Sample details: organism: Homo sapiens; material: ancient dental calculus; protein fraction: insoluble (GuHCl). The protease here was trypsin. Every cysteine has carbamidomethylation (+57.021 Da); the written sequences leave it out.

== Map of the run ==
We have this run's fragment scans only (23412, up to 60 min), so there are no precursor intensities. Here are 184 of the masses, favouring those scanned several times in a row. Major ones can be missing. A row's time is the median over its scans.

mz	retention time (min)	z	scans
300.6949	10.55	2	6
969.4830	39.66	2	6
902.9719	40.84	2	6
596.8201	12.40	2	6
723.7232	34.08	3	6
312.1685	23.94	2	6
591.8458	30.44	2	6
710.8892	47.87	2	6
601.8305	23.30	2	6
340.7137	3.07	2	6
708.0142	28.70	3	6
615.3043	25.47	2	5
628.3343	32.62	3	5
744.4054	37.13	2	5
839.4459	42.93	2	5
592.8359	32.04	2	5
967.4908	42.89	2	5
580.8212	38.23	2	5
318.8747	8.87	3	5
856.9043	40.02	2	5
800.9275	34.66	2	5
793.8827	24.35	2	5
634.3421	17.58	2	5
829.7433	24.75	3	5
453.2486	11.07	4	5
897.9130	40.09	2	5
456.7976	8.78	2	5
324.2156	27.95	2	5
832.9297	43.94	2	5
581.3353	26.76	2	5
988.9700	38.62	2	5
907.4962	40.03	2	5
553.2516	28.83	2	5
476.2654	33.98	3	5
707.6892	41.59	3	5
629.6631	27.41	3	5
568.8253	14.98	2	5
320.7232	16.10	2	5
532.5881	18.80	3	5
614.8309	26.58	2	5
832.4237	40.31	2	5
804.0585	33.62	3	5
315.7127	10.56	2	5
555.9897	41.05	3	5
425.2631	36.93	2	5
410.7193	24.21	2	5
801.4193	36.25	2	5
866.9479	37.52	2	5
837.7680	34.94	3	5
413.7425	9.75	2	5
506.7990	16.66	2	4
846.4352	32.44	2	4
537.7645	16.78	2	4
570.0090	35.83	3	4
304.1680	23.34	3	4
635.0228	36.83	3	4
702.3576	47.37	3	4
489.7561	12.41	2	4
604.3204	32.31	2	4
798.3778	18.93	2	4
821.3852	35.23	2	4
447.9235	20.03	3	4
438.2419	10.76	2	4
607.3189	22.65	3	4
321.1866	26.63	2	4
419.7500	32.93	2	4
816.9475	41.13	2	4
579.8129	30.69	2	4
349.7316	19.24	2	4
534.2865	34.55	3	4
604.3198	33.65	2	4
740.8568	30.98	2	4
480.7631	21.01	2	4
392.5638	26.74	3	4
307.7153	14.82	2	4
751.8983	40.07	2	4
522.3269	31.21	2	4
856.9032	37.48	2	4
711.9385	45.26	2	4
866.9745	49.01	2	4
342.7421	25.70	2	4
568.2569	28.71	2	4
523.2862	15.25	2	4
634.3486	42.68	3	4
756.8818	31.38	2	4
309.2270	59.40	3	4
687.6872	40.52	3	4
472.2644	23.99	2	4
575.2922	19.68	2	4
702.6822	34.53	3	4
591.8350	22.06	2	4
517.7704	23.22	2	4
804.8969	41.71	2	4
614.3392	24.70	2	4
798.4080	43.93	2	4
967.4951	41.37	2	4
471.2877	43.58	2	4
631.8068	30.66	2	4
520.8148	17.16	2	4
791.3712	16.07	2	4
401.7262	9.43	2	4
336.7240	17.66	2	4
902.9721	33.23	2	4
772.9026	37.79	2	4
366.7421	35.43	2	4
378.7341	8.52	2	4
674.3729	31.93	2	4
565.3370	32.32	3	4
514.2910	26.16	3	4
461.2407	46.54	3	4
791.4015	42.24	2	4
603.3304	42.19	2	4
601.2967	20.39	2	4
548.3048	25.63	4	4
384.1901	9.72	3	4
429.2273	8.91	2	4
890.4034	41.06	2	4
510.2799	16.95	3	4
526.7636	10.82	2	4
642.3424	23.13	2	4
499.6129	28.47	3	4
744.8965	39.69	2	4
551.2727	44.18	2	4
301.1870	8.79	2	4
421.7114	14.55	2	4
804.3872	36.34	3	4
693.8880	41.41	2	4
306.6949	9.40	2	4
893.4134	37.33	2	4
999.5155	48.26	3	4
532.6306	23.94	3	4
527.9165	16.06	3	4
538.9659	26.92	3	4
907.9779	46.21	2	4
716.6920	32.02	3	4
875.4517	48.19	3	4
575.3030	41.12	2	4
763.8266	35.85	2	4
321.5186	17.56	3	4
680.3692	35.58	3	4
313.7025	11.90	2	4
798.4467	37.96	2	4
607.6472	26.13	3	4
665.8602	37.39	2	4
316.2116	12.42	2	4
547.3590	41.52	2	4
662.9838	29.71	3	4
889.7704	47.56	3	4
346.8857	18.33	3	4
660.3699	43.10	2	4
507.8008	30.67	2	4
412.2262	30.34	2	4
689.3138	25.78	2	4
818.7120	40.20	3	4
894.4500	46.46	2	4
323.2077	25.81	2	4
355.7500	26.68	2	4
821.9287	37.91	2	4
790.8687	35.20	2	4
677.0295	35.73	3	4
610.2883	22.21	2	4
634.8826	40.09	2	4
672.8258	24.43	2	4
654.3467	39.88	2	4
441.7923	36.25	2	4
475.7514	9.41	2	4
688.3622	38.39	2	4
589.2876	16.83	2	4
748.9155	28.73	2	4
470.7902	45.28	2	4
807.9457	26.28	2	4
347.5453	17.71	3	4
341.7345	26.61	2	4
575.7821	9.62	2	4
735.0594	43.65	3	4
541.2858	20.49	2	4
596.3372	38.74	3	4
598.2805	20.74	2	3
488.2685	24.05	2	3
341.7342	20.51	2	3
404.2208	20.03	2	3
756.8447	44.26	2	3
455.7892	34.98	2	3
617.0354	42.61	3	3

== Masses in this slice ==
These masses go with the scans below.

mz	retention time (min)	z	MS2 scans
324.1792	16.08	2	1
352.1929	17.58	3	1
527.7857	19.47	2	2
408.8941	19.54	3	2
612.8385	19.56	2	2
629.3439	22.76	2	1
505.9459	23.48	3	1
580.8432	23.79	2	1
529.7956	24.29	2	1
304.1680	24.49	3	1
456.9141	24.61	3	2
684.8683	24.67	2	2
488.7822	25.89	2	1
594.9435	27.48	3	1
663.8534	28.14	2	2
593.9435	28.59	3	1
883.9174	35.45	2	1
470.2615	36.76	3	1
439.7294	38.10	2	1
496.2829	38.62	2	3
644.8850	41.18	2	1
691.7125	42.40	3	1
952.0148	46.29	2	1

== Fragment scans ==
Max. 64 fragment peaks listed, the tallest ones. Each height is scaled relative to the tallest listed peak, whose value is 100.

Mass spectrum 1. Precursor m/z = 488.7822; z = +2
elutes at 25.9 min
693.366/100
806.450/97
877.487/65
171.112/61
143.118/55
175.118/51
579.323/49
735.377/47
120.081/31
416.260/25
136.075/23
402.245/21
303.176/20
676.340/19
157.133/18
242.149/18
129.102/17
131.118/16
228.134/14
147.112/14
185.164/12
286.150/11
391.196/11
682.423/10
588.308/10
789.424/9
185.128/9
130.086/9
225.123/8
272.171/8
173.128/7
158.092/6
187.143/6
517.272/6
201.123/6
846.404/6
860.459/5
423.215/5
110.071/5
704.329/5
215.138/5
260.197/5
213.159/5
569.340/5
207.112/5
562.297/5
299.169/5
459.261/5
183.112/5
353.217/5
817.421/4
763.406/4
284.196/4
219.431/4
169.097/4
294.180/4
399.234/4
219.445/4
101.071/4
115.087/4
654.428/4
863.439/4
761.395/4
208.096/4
Proposed peptide: VALNYLQR (99%)
Fragment assignments:
101.071 → Q immonium
136.075 → Y immonium
143.118 → a2
157.133 → internal AL-CO
158.092 → y1-NH3
171.112 → b2
175.118 → y1
185.128 → internal AL
228.134 → internal LN
242.149 → internal LQ
284.196 → b3
286.150 → y2-NH3
299.169 → internal ALN
303.176 → y2
391.196 → internal LNY
399.234 → y3-NH3
416.260 → y3
562.297 → y4-NH3
579.323 → y4
676.340 → y5-NH3
693.366 → y5
789.424 → y6-NH3
806.450 → y6
860.459 → y7-NH3
877.487 → y7

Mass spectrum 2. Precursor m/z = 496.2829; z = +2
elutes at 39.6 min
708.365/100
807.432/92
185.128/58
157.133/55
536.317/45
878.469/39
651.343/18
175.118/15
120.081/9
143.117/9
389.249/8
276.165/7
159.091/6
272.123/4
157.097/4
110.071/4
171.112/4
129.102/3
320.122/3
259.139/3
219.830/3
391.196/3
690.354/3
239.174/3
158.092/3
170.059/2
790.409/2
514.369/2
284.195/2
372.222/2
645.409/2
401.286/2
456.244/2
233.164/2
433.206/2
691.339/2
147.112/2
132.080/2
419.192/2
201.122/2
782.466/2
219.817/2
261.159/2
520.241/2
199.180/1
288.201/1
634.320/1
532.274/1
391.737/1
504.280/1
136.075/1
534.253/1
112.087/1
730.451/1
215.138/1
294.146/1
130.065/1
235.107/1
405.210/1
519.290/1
Proposed peptide: LAVGDFLTR (99%)
Fragment assignments:
112.087 → R-NH3 immonium
120.081 → F immonium
129.102 → internal VG-CO
143.117 → internal AV-CO
157.097 → internal VG
157.133 → a2
158.092 → y1-NH3
171.112 → internal AV
175.118 → y1
185.128 → b2
215.138 → internal LT
233.164 → internal FL-CO
259.139 → y2-NH3
261.159 → internal FL
272.123 → internal VGD
276.165 → y2
284.195 → b3
320.122 → internal GDF
372.222 → y3-NH3
389.249 → y3
419.192 → internal VGDF
433.206 → internal GDFL
456.244 → b5
519.290 → y4-NH3
536.317 → y4
634.320 → y5-NH3
651.343 → y5
690.354 → y6-H2O
691.339 → y6-NH3
708.365 → y6
790.409 → y7-NH3
807.432 → y7
878.469 → y8
Another precursor seems to contribute: DGWM[Oxidation]AEHMLILR, 3+, precursor 496.58. Ions: y2 288.201, y3 401.286, y4 514.369, y5 645.409, y6 782.466

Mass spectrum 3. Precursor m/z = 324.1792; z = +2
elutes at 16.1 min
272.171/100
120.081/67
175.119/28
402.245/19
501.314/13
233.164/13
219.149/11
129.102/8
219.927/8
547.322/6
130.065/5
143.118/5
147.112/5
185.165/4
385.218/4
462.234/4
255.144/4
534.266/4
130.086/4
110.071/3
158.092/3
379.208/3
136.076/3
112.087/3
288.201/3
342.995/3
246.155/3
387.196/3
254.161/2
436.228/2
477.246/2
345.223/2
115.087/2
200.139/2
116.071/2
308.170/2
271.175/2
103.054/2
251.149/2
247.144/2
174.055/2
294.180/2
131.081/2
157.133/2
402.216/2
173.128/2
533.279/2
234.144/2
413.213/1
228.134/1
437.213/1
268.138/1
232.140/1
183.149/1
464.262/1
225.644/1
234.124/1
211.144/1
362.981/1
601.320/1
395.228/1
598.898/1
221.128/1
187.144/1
Proposed peptide: none found

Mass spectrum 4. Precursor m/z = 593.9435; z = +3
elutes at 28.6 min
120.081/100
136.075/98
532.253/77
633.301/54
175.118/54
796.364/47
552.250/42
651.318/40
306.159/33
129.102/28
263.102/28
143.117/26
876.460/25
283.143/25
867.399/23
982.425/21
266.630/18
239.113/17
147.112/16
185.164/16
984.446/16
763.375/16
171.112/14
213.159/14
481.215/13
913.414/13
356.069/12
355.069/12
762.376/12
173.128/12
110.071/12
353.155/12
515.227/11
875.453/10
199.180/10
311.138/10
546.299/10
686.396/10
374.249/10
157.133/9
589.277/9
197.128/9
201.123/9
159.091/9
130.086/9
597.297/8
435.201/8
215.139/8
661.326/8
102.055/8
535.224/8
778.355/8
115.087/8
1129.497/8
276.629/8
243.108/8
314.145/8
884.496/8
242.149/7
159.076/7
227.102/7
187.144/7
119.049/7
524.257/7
Proposed peptide: THNQAVFDAYTPEMR (99%)
Fragment assignments:
102.055 → E immonium
110.071 → H immonium
120.081 → F immonium
136.075 → Y immonium
143.117 → internal AV-CO
171.112 → internal AV
175.118 → y1
227.102 → internal PE
239.113 → b2
243.108 → internal NQ
263.102 → internal FD
266.630 → y4^2+
276.629 → b5^2+
306.159 → y2
314.145 → internal NQA
353.155 → b3
435.201 → y3
481.215 → b4
515.227 → y4-NH3
524.257 → a5
532.253 → y4
535.224 → b5-NH3
552.250 → b5
633.301 → y5
651.318 → b6
778.355 → y6-H2O
796.364 → y6
867.399 → y7
913.414 → b8
982.425 → y8
984.446 → b9
1129.497 → y9

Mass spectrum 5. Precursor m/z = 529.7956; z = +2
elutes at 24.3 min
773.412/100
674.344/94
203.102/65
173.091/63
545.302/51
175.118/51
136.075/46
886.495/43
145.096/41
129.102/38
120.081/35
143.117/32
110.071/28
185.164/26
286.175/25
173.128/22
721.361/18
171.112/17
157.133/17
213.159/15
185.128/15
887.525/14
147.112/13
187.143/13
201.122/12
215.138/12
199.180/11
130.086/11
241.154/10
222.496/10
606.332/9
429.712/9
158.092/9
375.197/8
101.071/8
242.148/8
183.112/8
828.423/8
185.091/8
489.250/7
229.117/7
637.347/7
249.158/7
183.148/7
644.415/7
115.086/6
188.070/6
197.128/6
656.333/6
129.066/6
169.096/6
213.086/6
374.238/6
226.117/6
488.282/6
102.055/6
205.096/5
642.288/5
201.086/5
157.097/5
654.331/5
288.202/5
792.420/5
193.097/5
Proposed peptide: TAIVEGLAER (99%)
Fragment assignments:
102.055 → E immonium
143.117 → internal GL-CO
145.096 → a2
157.133 → internal AI-CO
158.092 → y1-NH3
171.112 → internal GL
173.091 → b2
175.118 → y1
185.128 → internal AI
185.164 → internal IV-CO
201.086 → internal AE
201.122 → internal VE-CO
213.159 → internal IV
229.117 → internal VE
242.148 → internal GLA
286.175 → b3
375.197 → y3
488.282 → y4
545.302 → y5
656.333 → y6-H2O
674.344 → y6
773.412 → y7
886.495 → y8

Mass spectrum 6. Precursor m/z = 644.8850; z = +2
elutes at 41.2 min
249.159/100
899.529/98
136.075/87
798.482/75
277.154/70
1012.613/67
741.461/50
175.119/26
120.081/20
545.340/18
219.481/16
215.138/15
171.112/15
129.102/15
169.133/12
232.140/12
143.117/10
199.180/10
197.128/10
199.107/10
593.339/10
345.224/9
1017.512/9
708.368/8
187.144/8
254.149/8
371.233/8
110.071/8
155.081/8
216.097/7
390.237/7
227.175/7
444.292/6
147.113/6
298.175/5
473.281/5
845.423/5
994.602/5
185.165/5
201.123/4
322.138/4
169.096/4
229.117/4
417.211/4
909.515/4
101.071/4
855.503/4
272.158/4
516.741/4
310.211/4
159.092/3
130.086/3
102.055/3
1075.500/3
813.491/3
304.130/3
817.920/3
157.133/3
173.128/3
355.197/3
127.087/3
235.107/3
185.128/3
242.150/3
Proposed peptide: YLLTGPVTVIGR (99%)
Fragment assignments:
127.087 → internal GP-CO
136.075 → Y immonium
143.117 → internal IG-CO
155.081 → internal GP
169.133 → internal PV-CO
171.112 → internal IG
173.128 → internal VT-CO
175.119 → y1
187.144 → internal LT-CO
197.128 → internal PV
199.180 → internal LL-CO
201.123 → internal VT
215.138 → internal LT
227.175 → internal LL
232.140 → y2
249.159 → a2
254.149 → internal GPV
272.158 → internal LTG
277.154 → b2
298.175 → internal PVT
345.224 → y3
355.197 → internal TGPV
371.233 → y7^2+
390.237 → b3
444.292 → y4
545.340 → y5
741.461 → y7
798.482 → y8
899.529 → y9
994.602 → y10-H2O
1012.613 → y10

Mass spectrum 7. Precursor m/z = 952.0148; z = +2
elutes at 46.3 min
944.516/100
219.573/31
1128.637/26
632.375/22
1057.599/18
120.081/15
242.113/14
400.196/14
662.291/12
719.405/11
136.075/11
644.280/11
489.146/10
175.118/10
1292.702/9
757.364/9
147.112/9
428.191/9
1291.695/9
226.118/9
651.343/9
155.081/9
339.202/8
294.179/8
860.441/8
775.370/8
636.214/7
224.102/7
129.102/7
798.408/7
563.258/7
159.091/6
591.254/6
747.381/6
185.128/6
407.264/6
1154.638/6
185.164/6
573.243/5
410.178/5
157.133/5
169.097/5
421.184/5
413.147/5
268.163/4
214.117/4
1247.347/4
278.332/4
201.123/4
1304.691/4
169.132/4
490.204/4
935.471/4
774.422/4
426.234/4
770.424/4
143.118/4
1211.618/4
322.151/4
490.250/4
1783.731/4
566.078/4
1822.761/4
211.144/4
Proposed peptide: LAPGSWYALPQSPQLFK (99%)
Fragment assignments:
120.081 → F immonium
129.102 → y1-H2O
136.075 → Y immonium
147.112 → y1
155.081 → internal PG
157.133 → a2
159.091 → W immonium
169.097 → internal AP
185.128 → b2
211.144 → internal LP
224.102 → internal PGS-H2O
226.118 → internal PQ
242.113 → internal PGS
294.179 → y2
339.202 → b4
407.264 → y3
421.184 → internal WYA
426.234 → b5
428.191 → internal PGSW
591.254 → internal PGSWY
632.375 → y5
651.343 → internal PQSPQL
662.291 → internal PGSWYA
719.405 → y6
747.381 → a7
757.364 → b7-H2O
775.370 → b7
944.516 → y8
1057.599 → y9
1128.637 → y10
1291.695 → y11
1292.702 → y11 M+1

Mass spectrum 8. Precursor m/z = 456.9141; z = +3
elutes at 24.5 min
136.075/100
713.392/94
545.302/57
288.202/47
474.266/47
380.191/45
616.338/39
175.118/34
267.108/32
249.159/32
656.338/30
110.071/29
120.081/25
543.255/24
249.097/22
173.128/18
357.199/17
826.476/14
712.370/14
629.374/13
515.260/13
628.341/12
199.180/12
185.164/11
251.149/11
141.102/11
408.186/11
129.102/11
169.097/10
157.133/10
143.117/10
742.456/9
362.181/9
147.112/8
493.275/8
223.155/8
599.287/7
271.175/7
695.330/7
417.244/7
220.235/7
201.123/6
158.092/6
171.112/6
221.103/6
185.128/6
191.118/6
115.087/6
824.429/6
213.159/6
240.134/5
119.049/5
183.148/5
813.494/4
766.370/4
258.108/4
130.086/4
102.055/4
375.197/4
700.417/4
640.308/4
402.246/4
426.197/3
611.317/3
Proposed peptide: YIEHLPAAGEIR (99%)
Fragment assignments:
102.055 → E immonium
110.071 → H immonium
136.075 → Y immonium
141.102 → internal PA-CO
158.092 → y1-NH3
169.097 → internal PA
175.118 → y1
223.155 → internal HL-CO
240.134 → internal PAA
249.097 → internal EH-H2O
249.159 → a2
251.149 → internal HL
258.108 → internal AGE
267.108 → internal EH
271.175 → y2-NH3
288.202 → y2
357.199 → y7^2+
362.181 → internal IEH-H2O
380.191 → internal IEH
417.244 → y3
426.197 → internal PAAGE
474.266 → y4
493.275 → internal IEHL
515.260 → a4
543.255 → b4
545.302 → y5
616.338 → y6
628.341 → a5
656.338 → b5
713.392 → y7
824.429 → b7
826.476 → y8

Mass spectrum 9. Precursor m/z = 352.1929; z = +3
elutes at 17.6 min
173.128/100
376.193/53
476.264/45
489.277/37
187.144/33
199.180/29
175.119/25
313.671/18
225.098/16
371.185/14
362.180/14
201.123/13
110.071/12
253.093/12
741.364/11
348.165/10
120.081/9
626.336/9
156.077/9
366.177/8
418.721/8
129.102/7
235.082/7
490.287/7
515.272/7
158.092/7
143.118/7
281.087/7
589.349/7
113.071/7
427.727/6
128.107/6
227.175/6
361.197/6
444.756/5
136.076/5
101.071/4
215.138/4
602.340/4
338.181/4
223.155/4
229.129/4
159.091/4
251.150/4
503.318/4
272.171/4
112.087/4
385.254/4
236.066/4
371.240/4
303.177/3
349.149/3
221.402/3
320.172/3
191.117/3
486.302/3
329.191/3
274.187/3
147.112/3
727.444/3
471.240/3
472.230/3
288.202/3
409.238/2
Proposed peptide: SLIDHIGSGR (99%)
Fragment assignments:
110.071 → H immonium
112.087 → R-NH3 immonium
158.092 → y1-NH3
173.128 → a2
175.119 → y1
199.180 → internal LI-CO
201.123 → b2
223.155 → internal HI-CO
225.098 → internal DH-CO
227.175 → internal LI
251.150 → internal HI
253.093 → internal DH
313.671 → y6^2+
362.180 → y7-H2O^2+
366.177 → internal IDH
371.185 → y7^2+
376.193 → y4
418.721 → y8-H2O^2+
427.727 → y8^2+
489.277 → y5
626.336 → y6
741.364 → y7

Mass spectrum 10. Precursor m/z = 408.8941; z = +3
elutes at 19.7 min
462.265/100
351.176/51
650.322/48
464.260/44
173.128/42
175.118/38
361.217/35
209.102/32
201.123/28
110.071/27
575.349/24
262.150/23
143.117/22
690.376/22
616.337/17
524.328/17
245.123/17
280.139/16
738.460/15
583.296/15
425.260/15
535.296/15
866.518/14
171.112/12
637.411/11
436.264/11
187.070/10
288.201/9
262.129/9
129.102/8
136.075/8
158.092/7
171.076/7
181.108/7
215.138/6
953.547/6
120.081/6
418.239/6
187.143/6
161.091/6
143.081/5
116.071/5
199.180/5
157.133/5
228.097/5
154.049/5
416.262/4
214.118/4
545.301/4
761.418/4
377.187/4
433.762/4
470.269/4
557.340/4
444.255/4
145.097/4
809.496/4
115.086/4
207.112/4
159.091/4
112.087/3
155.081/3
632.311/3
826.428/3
Proposed peptide: HAAAIADITVSR (99%)
Fragment assignments:
110.071 → H immonium
112.087 → R-NH3 immonium
115.086 → internal AA-CO
143.081 → internal AA
158.092 → y1-NH3
173.128 → internal TV-CO
175.118 → y1
181.108 → a2
187.070 → internal AD
187.143 → internal IT-CO
201.123 → internal TV
209.102 → b2
214.118 → internal AAA
215.138 → internal IT
245.123 → y2-NH3
262.129 → b3-H2O
262.150 → y2
280.139 → b3
351.176 → b4
361.217 → y3
436.264 → a5
444.255 → y4-H2O
462.265 → y4
464.260 → b5
535.296 → b6
557.340 → y5-H2O
575.349 → y5
632.311 → b7-H2O
650.322 → b7
690.376 → y6
761.418 → y7

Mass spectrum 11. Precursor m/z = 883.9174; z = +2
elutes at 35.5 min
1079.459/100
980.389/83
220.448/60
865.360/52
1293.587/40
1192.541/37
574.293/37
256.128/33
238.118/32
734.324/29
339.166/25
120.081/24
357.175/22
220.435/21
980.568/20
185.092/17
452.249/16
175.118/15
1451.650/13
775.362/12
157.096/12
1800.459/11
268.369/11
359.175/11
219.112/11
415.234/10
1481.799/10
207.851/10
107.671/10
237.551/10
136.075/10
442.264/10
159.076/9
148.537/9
Proposed peptide: FAPSATIVDMCPASSGR (99%)
Fragment assignments:
120.081 → F immonium
157.096 → internal PS-CO
159.076 → internal SA
175.118 → y1
185.092 → internal PS
219.112 → b2
238.118 → internal APS-H2O
256.128 → internal APS
357.175 → internal PSAT
574.293 → y6
734.324 → y7
865.360 → y8
980.389 → y9
1079.459 → y10
1192.541 → y11
1293.587 → y12
1451.650 → y14

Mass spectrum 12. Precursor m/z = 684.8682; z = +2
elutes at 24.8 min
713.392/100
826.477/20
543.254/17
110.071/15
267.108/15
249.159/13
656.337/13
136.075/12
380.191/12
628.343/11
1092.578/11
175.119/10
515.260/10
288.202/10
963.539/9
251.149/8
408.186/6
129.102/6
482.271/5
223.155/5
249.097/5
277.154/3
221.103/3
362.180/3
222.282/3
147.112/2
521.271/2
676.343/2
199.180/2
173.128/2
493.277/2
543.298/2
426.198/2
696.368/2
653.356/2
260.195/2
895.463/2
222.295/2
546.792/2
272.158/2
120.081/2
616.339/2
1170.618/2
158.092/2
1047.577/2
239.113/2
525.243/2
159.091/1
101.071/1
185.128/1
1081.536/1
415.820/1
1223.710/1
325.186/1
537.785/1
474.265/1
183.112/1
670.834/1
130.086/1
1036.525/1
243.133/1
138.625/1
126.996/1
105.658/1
Same neutral mass as scan 8, in a different charge state and at about the same time. The peaks in common include that scan's b4, b5, y1, y2, y4, y6, y7 and y8.
Proposed peptide: YIEHLPAAGEIR (99%)
Fragment assignments:
110.071 → H immonium
136.075 → Y immonium
158.092 → y1-NH3
175.119 → y1
223.155 → internal HL-CO
239.113 → internal EH-CO
243.133 → internal IE
249.097 → internal EH-H2O
249.159 → a2
251.149 → internal HL
267.108 → internal EH
277.154 → b2
288.202 → y2
362.180 → internal IEH-H2O
380.191 → internal IEH
426.198 → internal PAAGE
474.265 → y4
482.271 → y9^2+
493.277 → internal IEHL
515.260 → a4
525.243 → b4-H2O
537.785 → y10-H2O^2+
543.254 → b4
546.792 → y10^2+
616.339 → y6
628.343 → a5
656.337 → b5
696.368 → y7-NH3
713.392 → y7
826.477 → y8
895.463 → b8
963.539 → y9
1081.536 → b10
1092.578 → y10

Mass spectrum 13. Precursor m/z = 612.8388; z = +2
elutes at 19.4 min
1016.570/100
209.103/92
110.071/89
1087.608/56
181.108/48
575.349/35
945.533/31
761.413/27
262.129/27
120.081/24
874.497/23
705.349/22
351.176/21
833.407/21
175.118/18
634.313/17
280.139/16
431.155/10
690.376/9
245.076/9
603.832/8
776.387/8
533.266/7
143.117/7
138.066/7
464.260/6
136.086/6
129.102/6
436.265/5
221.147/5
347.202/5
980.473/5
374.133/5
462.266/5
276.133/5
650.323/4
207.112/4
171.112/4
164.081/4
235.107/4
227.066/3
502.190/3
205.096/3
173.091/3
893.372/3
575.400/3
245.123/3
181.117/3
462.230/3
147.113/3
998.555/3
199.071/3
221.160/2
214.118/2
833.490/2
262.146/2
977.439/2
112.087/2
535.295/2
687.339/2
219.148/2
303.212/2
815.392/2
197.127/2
Same neutral mass as scan 10, in a different charge state and at about the same time. The peaks in common include that scan's b5, b6, b7, y1, y4, y5, y6 and y7.
Proposed peptide: HAAAIADITVSR (99%)
Fragment assignments:
110.071 → H immonium
112.087 → R-NH3 immonium
175.118 → y1
181.108 → a2
209.103 → b2
214.118 → internal AAA
245.123 → y2-NH3
262.129 → b3-H2O
280.139 → b3
351.176 → b4
436.265 → a5
462.266 → y4
464.260 → b5
535.295 → b6
575.349 → y5
603.832 → p-H2O^2+
650.323 → b7
690.376 → y6
761.413 → y7
874.497 → y8
945.533 → y9
998.555 → y10-H2O
1016.570 → y10
1087.608 → y11

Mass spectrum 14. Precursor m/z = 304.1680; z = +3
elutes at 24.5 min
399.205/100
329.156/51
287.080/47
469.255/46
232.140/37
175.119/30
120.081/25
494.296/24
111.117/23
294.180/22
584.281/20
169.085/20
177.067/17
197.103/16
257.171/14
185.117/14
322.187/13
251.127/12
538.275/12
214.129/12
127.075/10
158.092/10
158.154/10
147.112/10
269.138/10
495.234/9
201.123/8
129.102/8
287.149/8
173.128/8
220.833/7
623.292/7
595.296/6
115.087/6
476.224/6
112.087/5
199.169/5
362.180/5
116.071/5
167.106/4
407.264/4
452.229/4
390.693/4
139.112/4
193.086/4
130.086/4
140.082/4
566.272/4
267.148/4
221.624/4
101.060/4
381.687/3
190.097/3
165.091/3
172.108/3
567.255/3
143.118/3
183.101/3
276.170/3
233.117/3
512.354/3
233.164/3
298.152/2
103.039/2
Proposed peptide: unassigned

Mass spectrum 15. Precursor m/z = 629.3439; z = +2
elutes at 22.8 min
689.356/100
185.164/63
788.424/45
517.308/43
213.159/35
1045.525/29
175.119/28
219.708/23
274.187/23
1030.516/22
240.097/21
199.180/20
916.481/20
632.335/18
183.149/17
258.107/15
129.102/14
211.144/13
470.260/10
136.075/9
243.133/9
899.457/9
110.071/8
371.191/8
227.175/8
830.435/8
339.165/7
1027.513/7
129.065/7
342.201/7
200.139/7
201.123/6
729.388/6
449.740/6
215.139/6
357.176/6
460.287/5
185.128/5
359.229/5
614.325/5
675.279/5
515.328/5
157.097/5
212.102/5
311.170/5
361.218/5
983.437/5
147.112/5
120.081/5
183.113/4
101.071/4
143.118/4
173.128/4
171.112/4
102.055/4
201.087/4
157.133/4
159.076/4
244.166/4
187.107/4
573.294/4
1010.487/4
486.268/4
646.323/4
Proposed peptide: VIEQVGN[Deamidated]GVSVR (99%)
Fragment assignments:
101.071 → Q immonium
102.055 → E immonium
129.102 → internal VG-CO
157.097 → internal VG
175.119 → y1
185.164 → a2
187.107 → internal VS
213.159 → b2
215.139 → internal IE-CO
240.097 → internal EQ-H2O
243.133 → internal IE
258.107 → internal EQ
274.187 → y2
339.165 → internal EQV-H2O
342.201 → b3
357.176 → internal EQV
361.218 → y3
371.191 → internal IEQ
449.740 → y9-H2O^2+
460.287 → y4
470.260 → b4
517.308 → y5
614.325 → y6-H2O
632.335 → y6
689.356 → y7
788.424 → y8
899.457 → y9-NH3
916.481 → y9
1027.513 → y10-H2O
1045.525 → y10

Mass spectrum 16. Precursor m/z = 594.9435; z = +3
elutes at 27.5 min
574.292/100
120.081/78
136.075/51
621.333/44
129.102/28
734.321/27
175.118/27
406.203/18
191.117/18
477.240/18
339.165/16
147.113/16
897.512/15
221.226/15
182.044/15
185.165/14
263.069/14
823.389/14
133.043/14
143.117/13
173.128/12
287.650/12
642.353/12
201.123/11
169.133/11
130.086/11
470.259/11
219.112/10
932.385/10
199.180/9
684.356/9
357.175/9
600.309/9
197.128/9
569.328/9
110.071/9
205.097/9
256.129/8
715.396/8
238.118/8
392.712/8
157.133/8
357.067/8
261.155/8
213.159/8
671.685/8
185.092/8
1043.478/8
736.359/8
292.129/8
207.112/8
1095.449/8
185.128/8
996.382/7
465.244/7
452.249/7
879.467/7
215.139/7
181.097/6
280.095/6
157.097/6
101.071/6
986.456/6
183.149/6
Compared with scan 11, the neutral mass is about 15.99 Da heavier. Shared peaks include that scan's b2, y1, y6 and y7. Shifted by that mass: scan 11's y9 to 996.382, y10 to 1095.449.
Proposed peptide: FAPSATIVDM[Oxidation]CPASSGR (99%)
Fragment assignments:
120.081 → F immonium
133.043 → C(cam) immonium
175.118 → y1
191.117 → a2
219.112 → b2
238.118 → internal APS-H2O
256.129 → internal APS
287.650 → y6^2+
357.175 → internal PSAT
406.203 → y4
470.259 → internal PSATI
477.240 → y5
569.328 → internal PSATIV
574.292 → y6
734.321 → y7
932.385 → y9-CH4SO
996.382 → y9
1095.449 → y10

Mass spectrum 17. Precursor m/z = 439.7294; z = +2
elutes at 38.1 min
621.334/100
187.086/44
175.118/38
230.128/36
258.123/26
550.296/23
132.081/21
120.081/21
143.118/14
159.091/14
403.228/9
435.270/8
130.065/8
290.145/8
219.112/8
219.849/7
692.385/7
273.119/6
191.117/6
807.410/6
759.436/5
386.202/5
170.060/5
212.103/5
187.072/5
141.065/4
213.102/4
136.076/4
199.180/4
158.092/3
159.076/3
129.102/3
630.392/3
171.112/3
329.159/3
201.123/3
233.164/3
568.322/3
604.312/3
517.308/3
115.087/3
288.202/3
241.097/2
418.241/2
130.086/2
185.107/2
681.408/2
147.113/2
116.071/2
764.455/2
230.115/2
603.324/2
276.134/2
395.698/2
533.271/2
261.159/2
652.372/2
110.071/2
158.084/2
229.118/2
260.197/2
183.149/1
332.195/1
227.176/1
Proposed peptide: AWAFLDR (99%)
Fragment assignments:
120.081 → F immonium
158.092 → y1-NH3
159.091 → W immonium
175.118 → y1
191.117 → internal AF-CO
201.123 → internal LD-CO
219.112 → internal AF
229.118 → internal LD
230.128 → a2
233.164 → internal FL-CO
258.123 → b2
261.159 → internal FL
273.119 → y2-NH3
290.145 → y2
329.159 → b3
332.195 → internal AFL
386.202 → y3-NH3
395.698 → y6-NH3^2+
403.228 → y3
533.271 → y4-NH3
550.296 → y4
603.324 → y5-H2O
604.312 → y5-NH3
621.334 → y5
807.410 → y6
Another precursor seems to contribute: GLFAGIEIVKDR, 3+, precursor 439.92. Ions: b2 171.112, y3 418.241, y4 517.308, y5 630.392, y6 759.436

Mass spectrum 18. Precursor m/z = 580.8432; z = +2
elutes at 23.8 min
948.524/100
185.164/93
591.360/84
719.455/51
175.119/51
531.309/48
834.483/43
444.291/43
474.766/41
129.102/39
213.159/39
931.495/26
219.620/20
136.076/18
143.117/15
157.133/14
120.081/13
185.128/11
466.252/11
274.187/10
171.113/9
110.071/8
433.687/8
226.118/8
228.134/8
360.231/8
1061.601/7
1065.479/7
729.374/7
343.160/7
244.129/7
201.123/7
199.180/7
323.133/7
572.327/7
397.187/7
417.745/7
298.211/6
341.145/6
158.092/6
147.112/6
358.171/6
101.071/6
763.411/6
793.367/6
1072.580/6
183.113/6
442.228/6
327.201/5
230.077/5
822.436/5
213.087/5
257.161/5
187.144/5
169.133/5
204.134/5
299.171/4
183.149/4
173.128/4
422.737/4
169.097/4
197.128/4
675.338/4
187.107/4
Proposed peptide: VLNDKFGIVR (99%)
Fragment assignments:
120.081 → F immonium
143.117 → internal GI-CO
158.092 → y1-NH3
171.113 → internal GI
175.119 → y1
185.164 → a2
213.159 → b2
228.134 → internal LN
230.077 → internal ND
244.129 → internal DK
257.161 → y2-NH3
274.187 → y2
327.201 → b3
343.160 → internal LND
358.171 → internal NDK
360.231 → y6^2+
417.745 → y7^2+
442.228 → b4
444.291 → y4
466.252 → y8-NH3^2+
474.766 → y8^2+
531.309 → y9^2+
572.327 → p-NH3^2+
591.360 → y5
719.455 → y6
834.483 → y7
931.495 → y8-NH3
948.524 → y8
1061.601 → y9

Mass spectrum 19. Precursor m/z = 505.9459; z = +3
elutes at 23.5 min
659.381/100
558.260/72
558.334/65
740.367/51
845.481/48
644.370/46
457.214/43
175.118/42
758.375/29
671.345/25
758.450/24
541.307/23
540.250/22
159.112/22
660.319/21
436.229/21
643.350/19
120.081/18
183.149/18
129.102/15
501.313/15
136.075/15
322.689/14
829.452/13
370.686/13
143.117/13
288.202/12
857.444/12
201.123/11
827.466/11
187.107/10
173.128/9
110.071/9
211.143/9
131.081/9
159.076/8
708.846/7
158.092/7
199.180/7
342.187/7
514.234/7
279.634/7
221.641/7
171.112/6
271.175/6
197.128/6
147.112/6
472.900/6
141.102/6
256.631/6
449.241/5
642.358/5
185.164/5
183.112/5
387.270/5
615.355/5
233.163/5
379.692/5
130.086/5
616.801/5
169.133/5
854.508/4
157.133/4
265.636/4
Proposed peptide: RGQDTISVTGNVLR (99%)
Fragment assignments:
131.081 → internal TG-CO
158.092 → y1-NH3
159.076 → internal TG
159.112 → internal SV-CO
173.128 → internal IS-CO
175.118 → y1
183.112 → internal IS-H2O
187.107 → internal SV
201.123 → internal IS
271.175 → y2-NH3
279.634 → b5^2+
288.202 → y2
342.187 → b3
370.686 → b7-H2O^2+
379.692 → b7^2+
387.270 → y3
457.214 → b4
501.313 → y4
540.250 → b5-H2O
541.307 → y5-NH3
558.260 → b5
558.334 → y5
642.358 → y6-NH3
643.350 → a6
659.381 → y6
671.345 → b6
740.367 → b7-H2O
758.375 → b7
758.450 → y7
827.466 → y8-H2O
829.452 → a8
845.481 → y8
857.444 → b8

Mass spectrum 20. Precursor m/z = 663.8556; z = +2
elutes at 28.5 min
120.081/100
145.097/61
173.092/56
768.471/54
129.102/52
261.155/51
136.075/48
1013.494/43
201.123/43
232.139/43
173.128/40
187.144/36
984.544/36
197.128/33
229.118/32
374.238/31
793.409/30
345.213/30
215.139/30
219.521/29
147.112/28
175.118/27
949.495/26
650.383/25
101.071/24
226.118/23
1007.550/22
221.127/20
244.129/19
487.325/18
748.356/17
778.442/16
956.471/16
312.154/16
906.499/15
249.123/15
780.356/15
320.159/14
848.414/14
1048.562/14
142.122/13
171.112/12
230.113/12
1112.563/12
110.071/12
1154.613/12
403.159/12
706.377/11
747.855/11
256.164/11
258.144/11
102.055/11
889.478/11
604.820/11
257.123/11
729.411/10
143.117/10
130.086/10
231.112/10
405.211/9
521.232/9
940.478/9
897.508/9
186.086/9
Proposed peptide: TAFTQQYIINK (99%)
Fragment assignments:
101.071 → Q immonium
120.081 → F immonium
129.102 → y1-H2O
130.086 → y1-NH3
136.075 → Y immonium
145.097 → a2
147.112 → y1
173.092 → b2
244.129 → y2-NH3
261.155 → y2
320.159 → b3
374.238 → y3
405.211 → internal QYI
487.325 → y4
521.232 → internal TQQY
604.820 → y10-NH3^2+
650.383 → y5
778.442 → y6
889.478 → y7-NH3
906.499 → y7
1007.550 → y8
1154.613 → y9

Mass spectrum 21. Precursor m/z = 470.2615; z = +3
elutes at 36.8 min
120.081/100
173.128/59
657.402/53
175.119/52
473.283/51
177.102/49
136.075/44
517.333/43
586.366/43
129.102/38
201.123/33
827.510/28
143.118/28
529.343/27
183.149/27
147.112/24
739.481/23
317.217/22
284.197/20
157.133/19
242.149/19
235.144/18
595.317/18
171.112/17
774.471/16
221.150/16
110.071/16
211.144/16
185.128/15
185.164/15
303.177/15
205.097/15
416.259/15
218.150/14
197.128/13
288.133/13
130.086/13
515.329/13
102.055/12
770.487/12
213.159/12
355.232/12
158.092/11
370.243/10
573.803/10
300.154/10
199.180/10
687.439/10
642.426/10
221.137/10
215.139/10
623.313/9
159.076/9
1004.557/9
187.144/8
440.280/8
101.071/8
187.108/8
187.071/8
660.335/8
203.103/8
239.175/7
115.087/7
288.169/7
Proposed peptide: GFTVTESGITVVAK (99%)
Fragment assignments:
102.055 → E immonium
120.081 → F immonium
129.102 → y1-H2O
130.086 → y1-NH3
147.112 → y1
177.102 → a2
201.123 → y2-NH3
205.097 → b2
218.150 → y2
288.133 → b3-H2O
317.217 → y3
517.333 → y5
687.439 → y7
774.471 → y8
1004.557 → y10

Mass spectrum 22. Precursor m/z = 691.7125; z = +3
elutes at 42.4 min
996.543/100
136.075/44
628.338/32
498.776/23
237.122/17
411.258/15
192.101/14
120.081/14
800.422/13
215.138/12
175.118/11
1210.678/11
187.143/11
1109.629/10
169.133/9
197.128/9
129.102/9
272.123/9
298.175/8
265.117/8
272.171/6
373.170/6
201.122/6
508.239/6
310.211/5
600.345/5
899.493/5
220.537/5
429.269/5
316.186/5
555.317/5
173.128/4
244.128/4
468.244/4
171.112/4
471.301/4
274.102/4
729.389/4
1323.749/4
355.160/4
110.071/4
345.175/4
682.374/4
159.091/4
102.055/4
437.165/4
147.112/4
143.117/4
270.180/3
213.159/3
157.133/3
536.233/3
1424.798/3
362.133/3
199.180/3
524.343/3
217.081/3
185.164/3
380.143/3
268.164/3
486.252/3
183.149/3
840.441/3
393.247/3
Proposed peptide: YTDGVLTLTIPVAEEAKPR (99%)
Fragment assignments:
102.055 → E immonium
136.075 → Y immonium
143.117 → internal VA-CO
169.133 → internal PV-CO
171.112 → internal VA
175.118 → y1
185.164 → internal VL-CO
187.143 → internal LT-CO
197.128 → internal PV
213.159 → internal VL
215.138 → internal LT
217.081 → internal TD
237.122 → a2
265.117 → b2
268.164 → internal PVA
270.180 → internal GVL
272.123 → internal DGV
272.171 → y2
274.102 → internal TDG
298.175 → internal TLT-H2O
310.211 → internal IPV
316.186 → internal TLT
362.133 → b3-H2O
373.170 → internal TDGV
380.143 → b3
411.258 → internal TIPV
429.269 → internal LTLT
437.165 → b4
471.301 → y4
498.776 → y9^2+
508.239 → a5
536.233 → b5
555.317 → y10^2+
600.345 → y5
729.389 → y6
800.422 → y7
899.493 → y8
996.543 → y9
1109.629 → y10
1210.678 → y11
1323.749 → y12
1424.798 → y13

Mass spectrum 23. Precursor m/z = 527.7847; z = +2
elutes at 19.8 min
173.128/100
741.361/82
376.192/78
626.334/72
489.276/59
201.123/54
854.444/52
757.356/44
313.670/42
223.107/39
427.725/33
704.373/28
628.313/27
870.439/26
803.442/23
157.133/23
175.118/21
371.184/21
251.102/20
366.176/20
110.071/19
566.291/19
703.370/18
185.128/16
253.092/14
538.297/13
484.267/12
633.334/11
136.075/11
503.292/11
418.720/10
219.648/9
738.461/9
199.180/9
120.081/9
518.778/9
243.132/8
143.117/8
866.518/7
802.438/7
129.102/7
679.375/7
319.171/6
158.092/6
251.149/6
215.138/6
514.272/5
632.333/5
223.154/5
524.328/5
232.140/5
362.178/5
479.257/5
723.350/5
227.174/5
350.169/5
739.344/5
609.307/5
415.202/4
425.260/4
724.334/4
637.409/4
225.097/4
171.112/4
The same neutral mass as scan 9, at another charge, but 2 min later. Recurring here: that scan's y1, y4, y5, y6, y6^2+, y7, y7^2+ and y8^2+.
Proposed peptide: SLIDHIGSGR (99%)
Fragment assignments:
110.071 → H immonium
143.117 → internal IG-CO
158.092 → y1-NH3
171.112 → internal IG
173.128 → a2
175.118 → y1
199.180 → internal LI-CO
201.123 → b2
223.154 → internal HI-CO
225.097 → internal DH-CO
227.174 → internal LI
232.140 → y2
251.149 → internal HI
253.092 → internal DH
313.670 → y6^2+
319.171 → y3
362.178 → y7-H2O^2+
366.176 → internal IDH
371.184 → y7^2+
376.192 → y4
418.720 → y8-H2O^2+
427.725 → y8^2+
479.257 → internal LIDH
484.267 → y9^2+
489.276 → y5
518.778 → p-H2O^2+
538.297 → a5
566.291 → b5
609.307 → y6-NH3
626.334 → y6
679.375 → b6
723.350 → y7-H2O
724.334 → y7-NH3
741.361 → y7
854.444 → y8

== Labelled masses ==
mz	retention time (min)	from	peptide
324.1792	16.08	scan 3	unknown
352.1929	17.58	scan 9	SLIDHIGSGR
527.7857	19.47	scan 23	SLIDHIGSGR
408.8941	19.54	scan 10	HAAAIADITVSR
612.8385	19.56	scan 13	HAAAIADITVSR
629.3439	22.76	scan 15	VIEQVGN[Deamidated]GVSVR
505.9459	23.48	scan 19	RGQDTISVTGNVLR
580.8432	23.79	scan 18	VLNDKFGIVR
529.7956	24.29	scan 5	TAIVEGLAER
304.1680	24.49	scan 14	unknown
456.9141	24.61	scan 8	YIEHLPAAGEIR
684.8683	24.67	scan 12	YIEHLPAAGEIR
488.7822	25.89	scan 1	VALNYLQR
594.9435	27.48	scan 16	FAPSATIVDM[Oxidation]CPASSGR
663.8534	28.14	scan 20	TAFTQQYIINK
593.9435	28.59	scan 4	THNQAVFDAYTPEMR
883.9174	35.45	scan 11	FAPSATIVDMCPASSGR
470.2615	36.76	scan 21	GFTVTESGITVVAK
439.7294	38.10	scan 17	AWAFLDR
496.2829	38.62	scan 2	LAVGDFLTR
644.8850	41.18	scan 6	YLLTGPVTVIGR
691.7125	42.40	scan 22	YTDGVLTLTIPVAEEAKPR
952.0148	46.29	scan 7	LAPGSWYALPQSPQLFK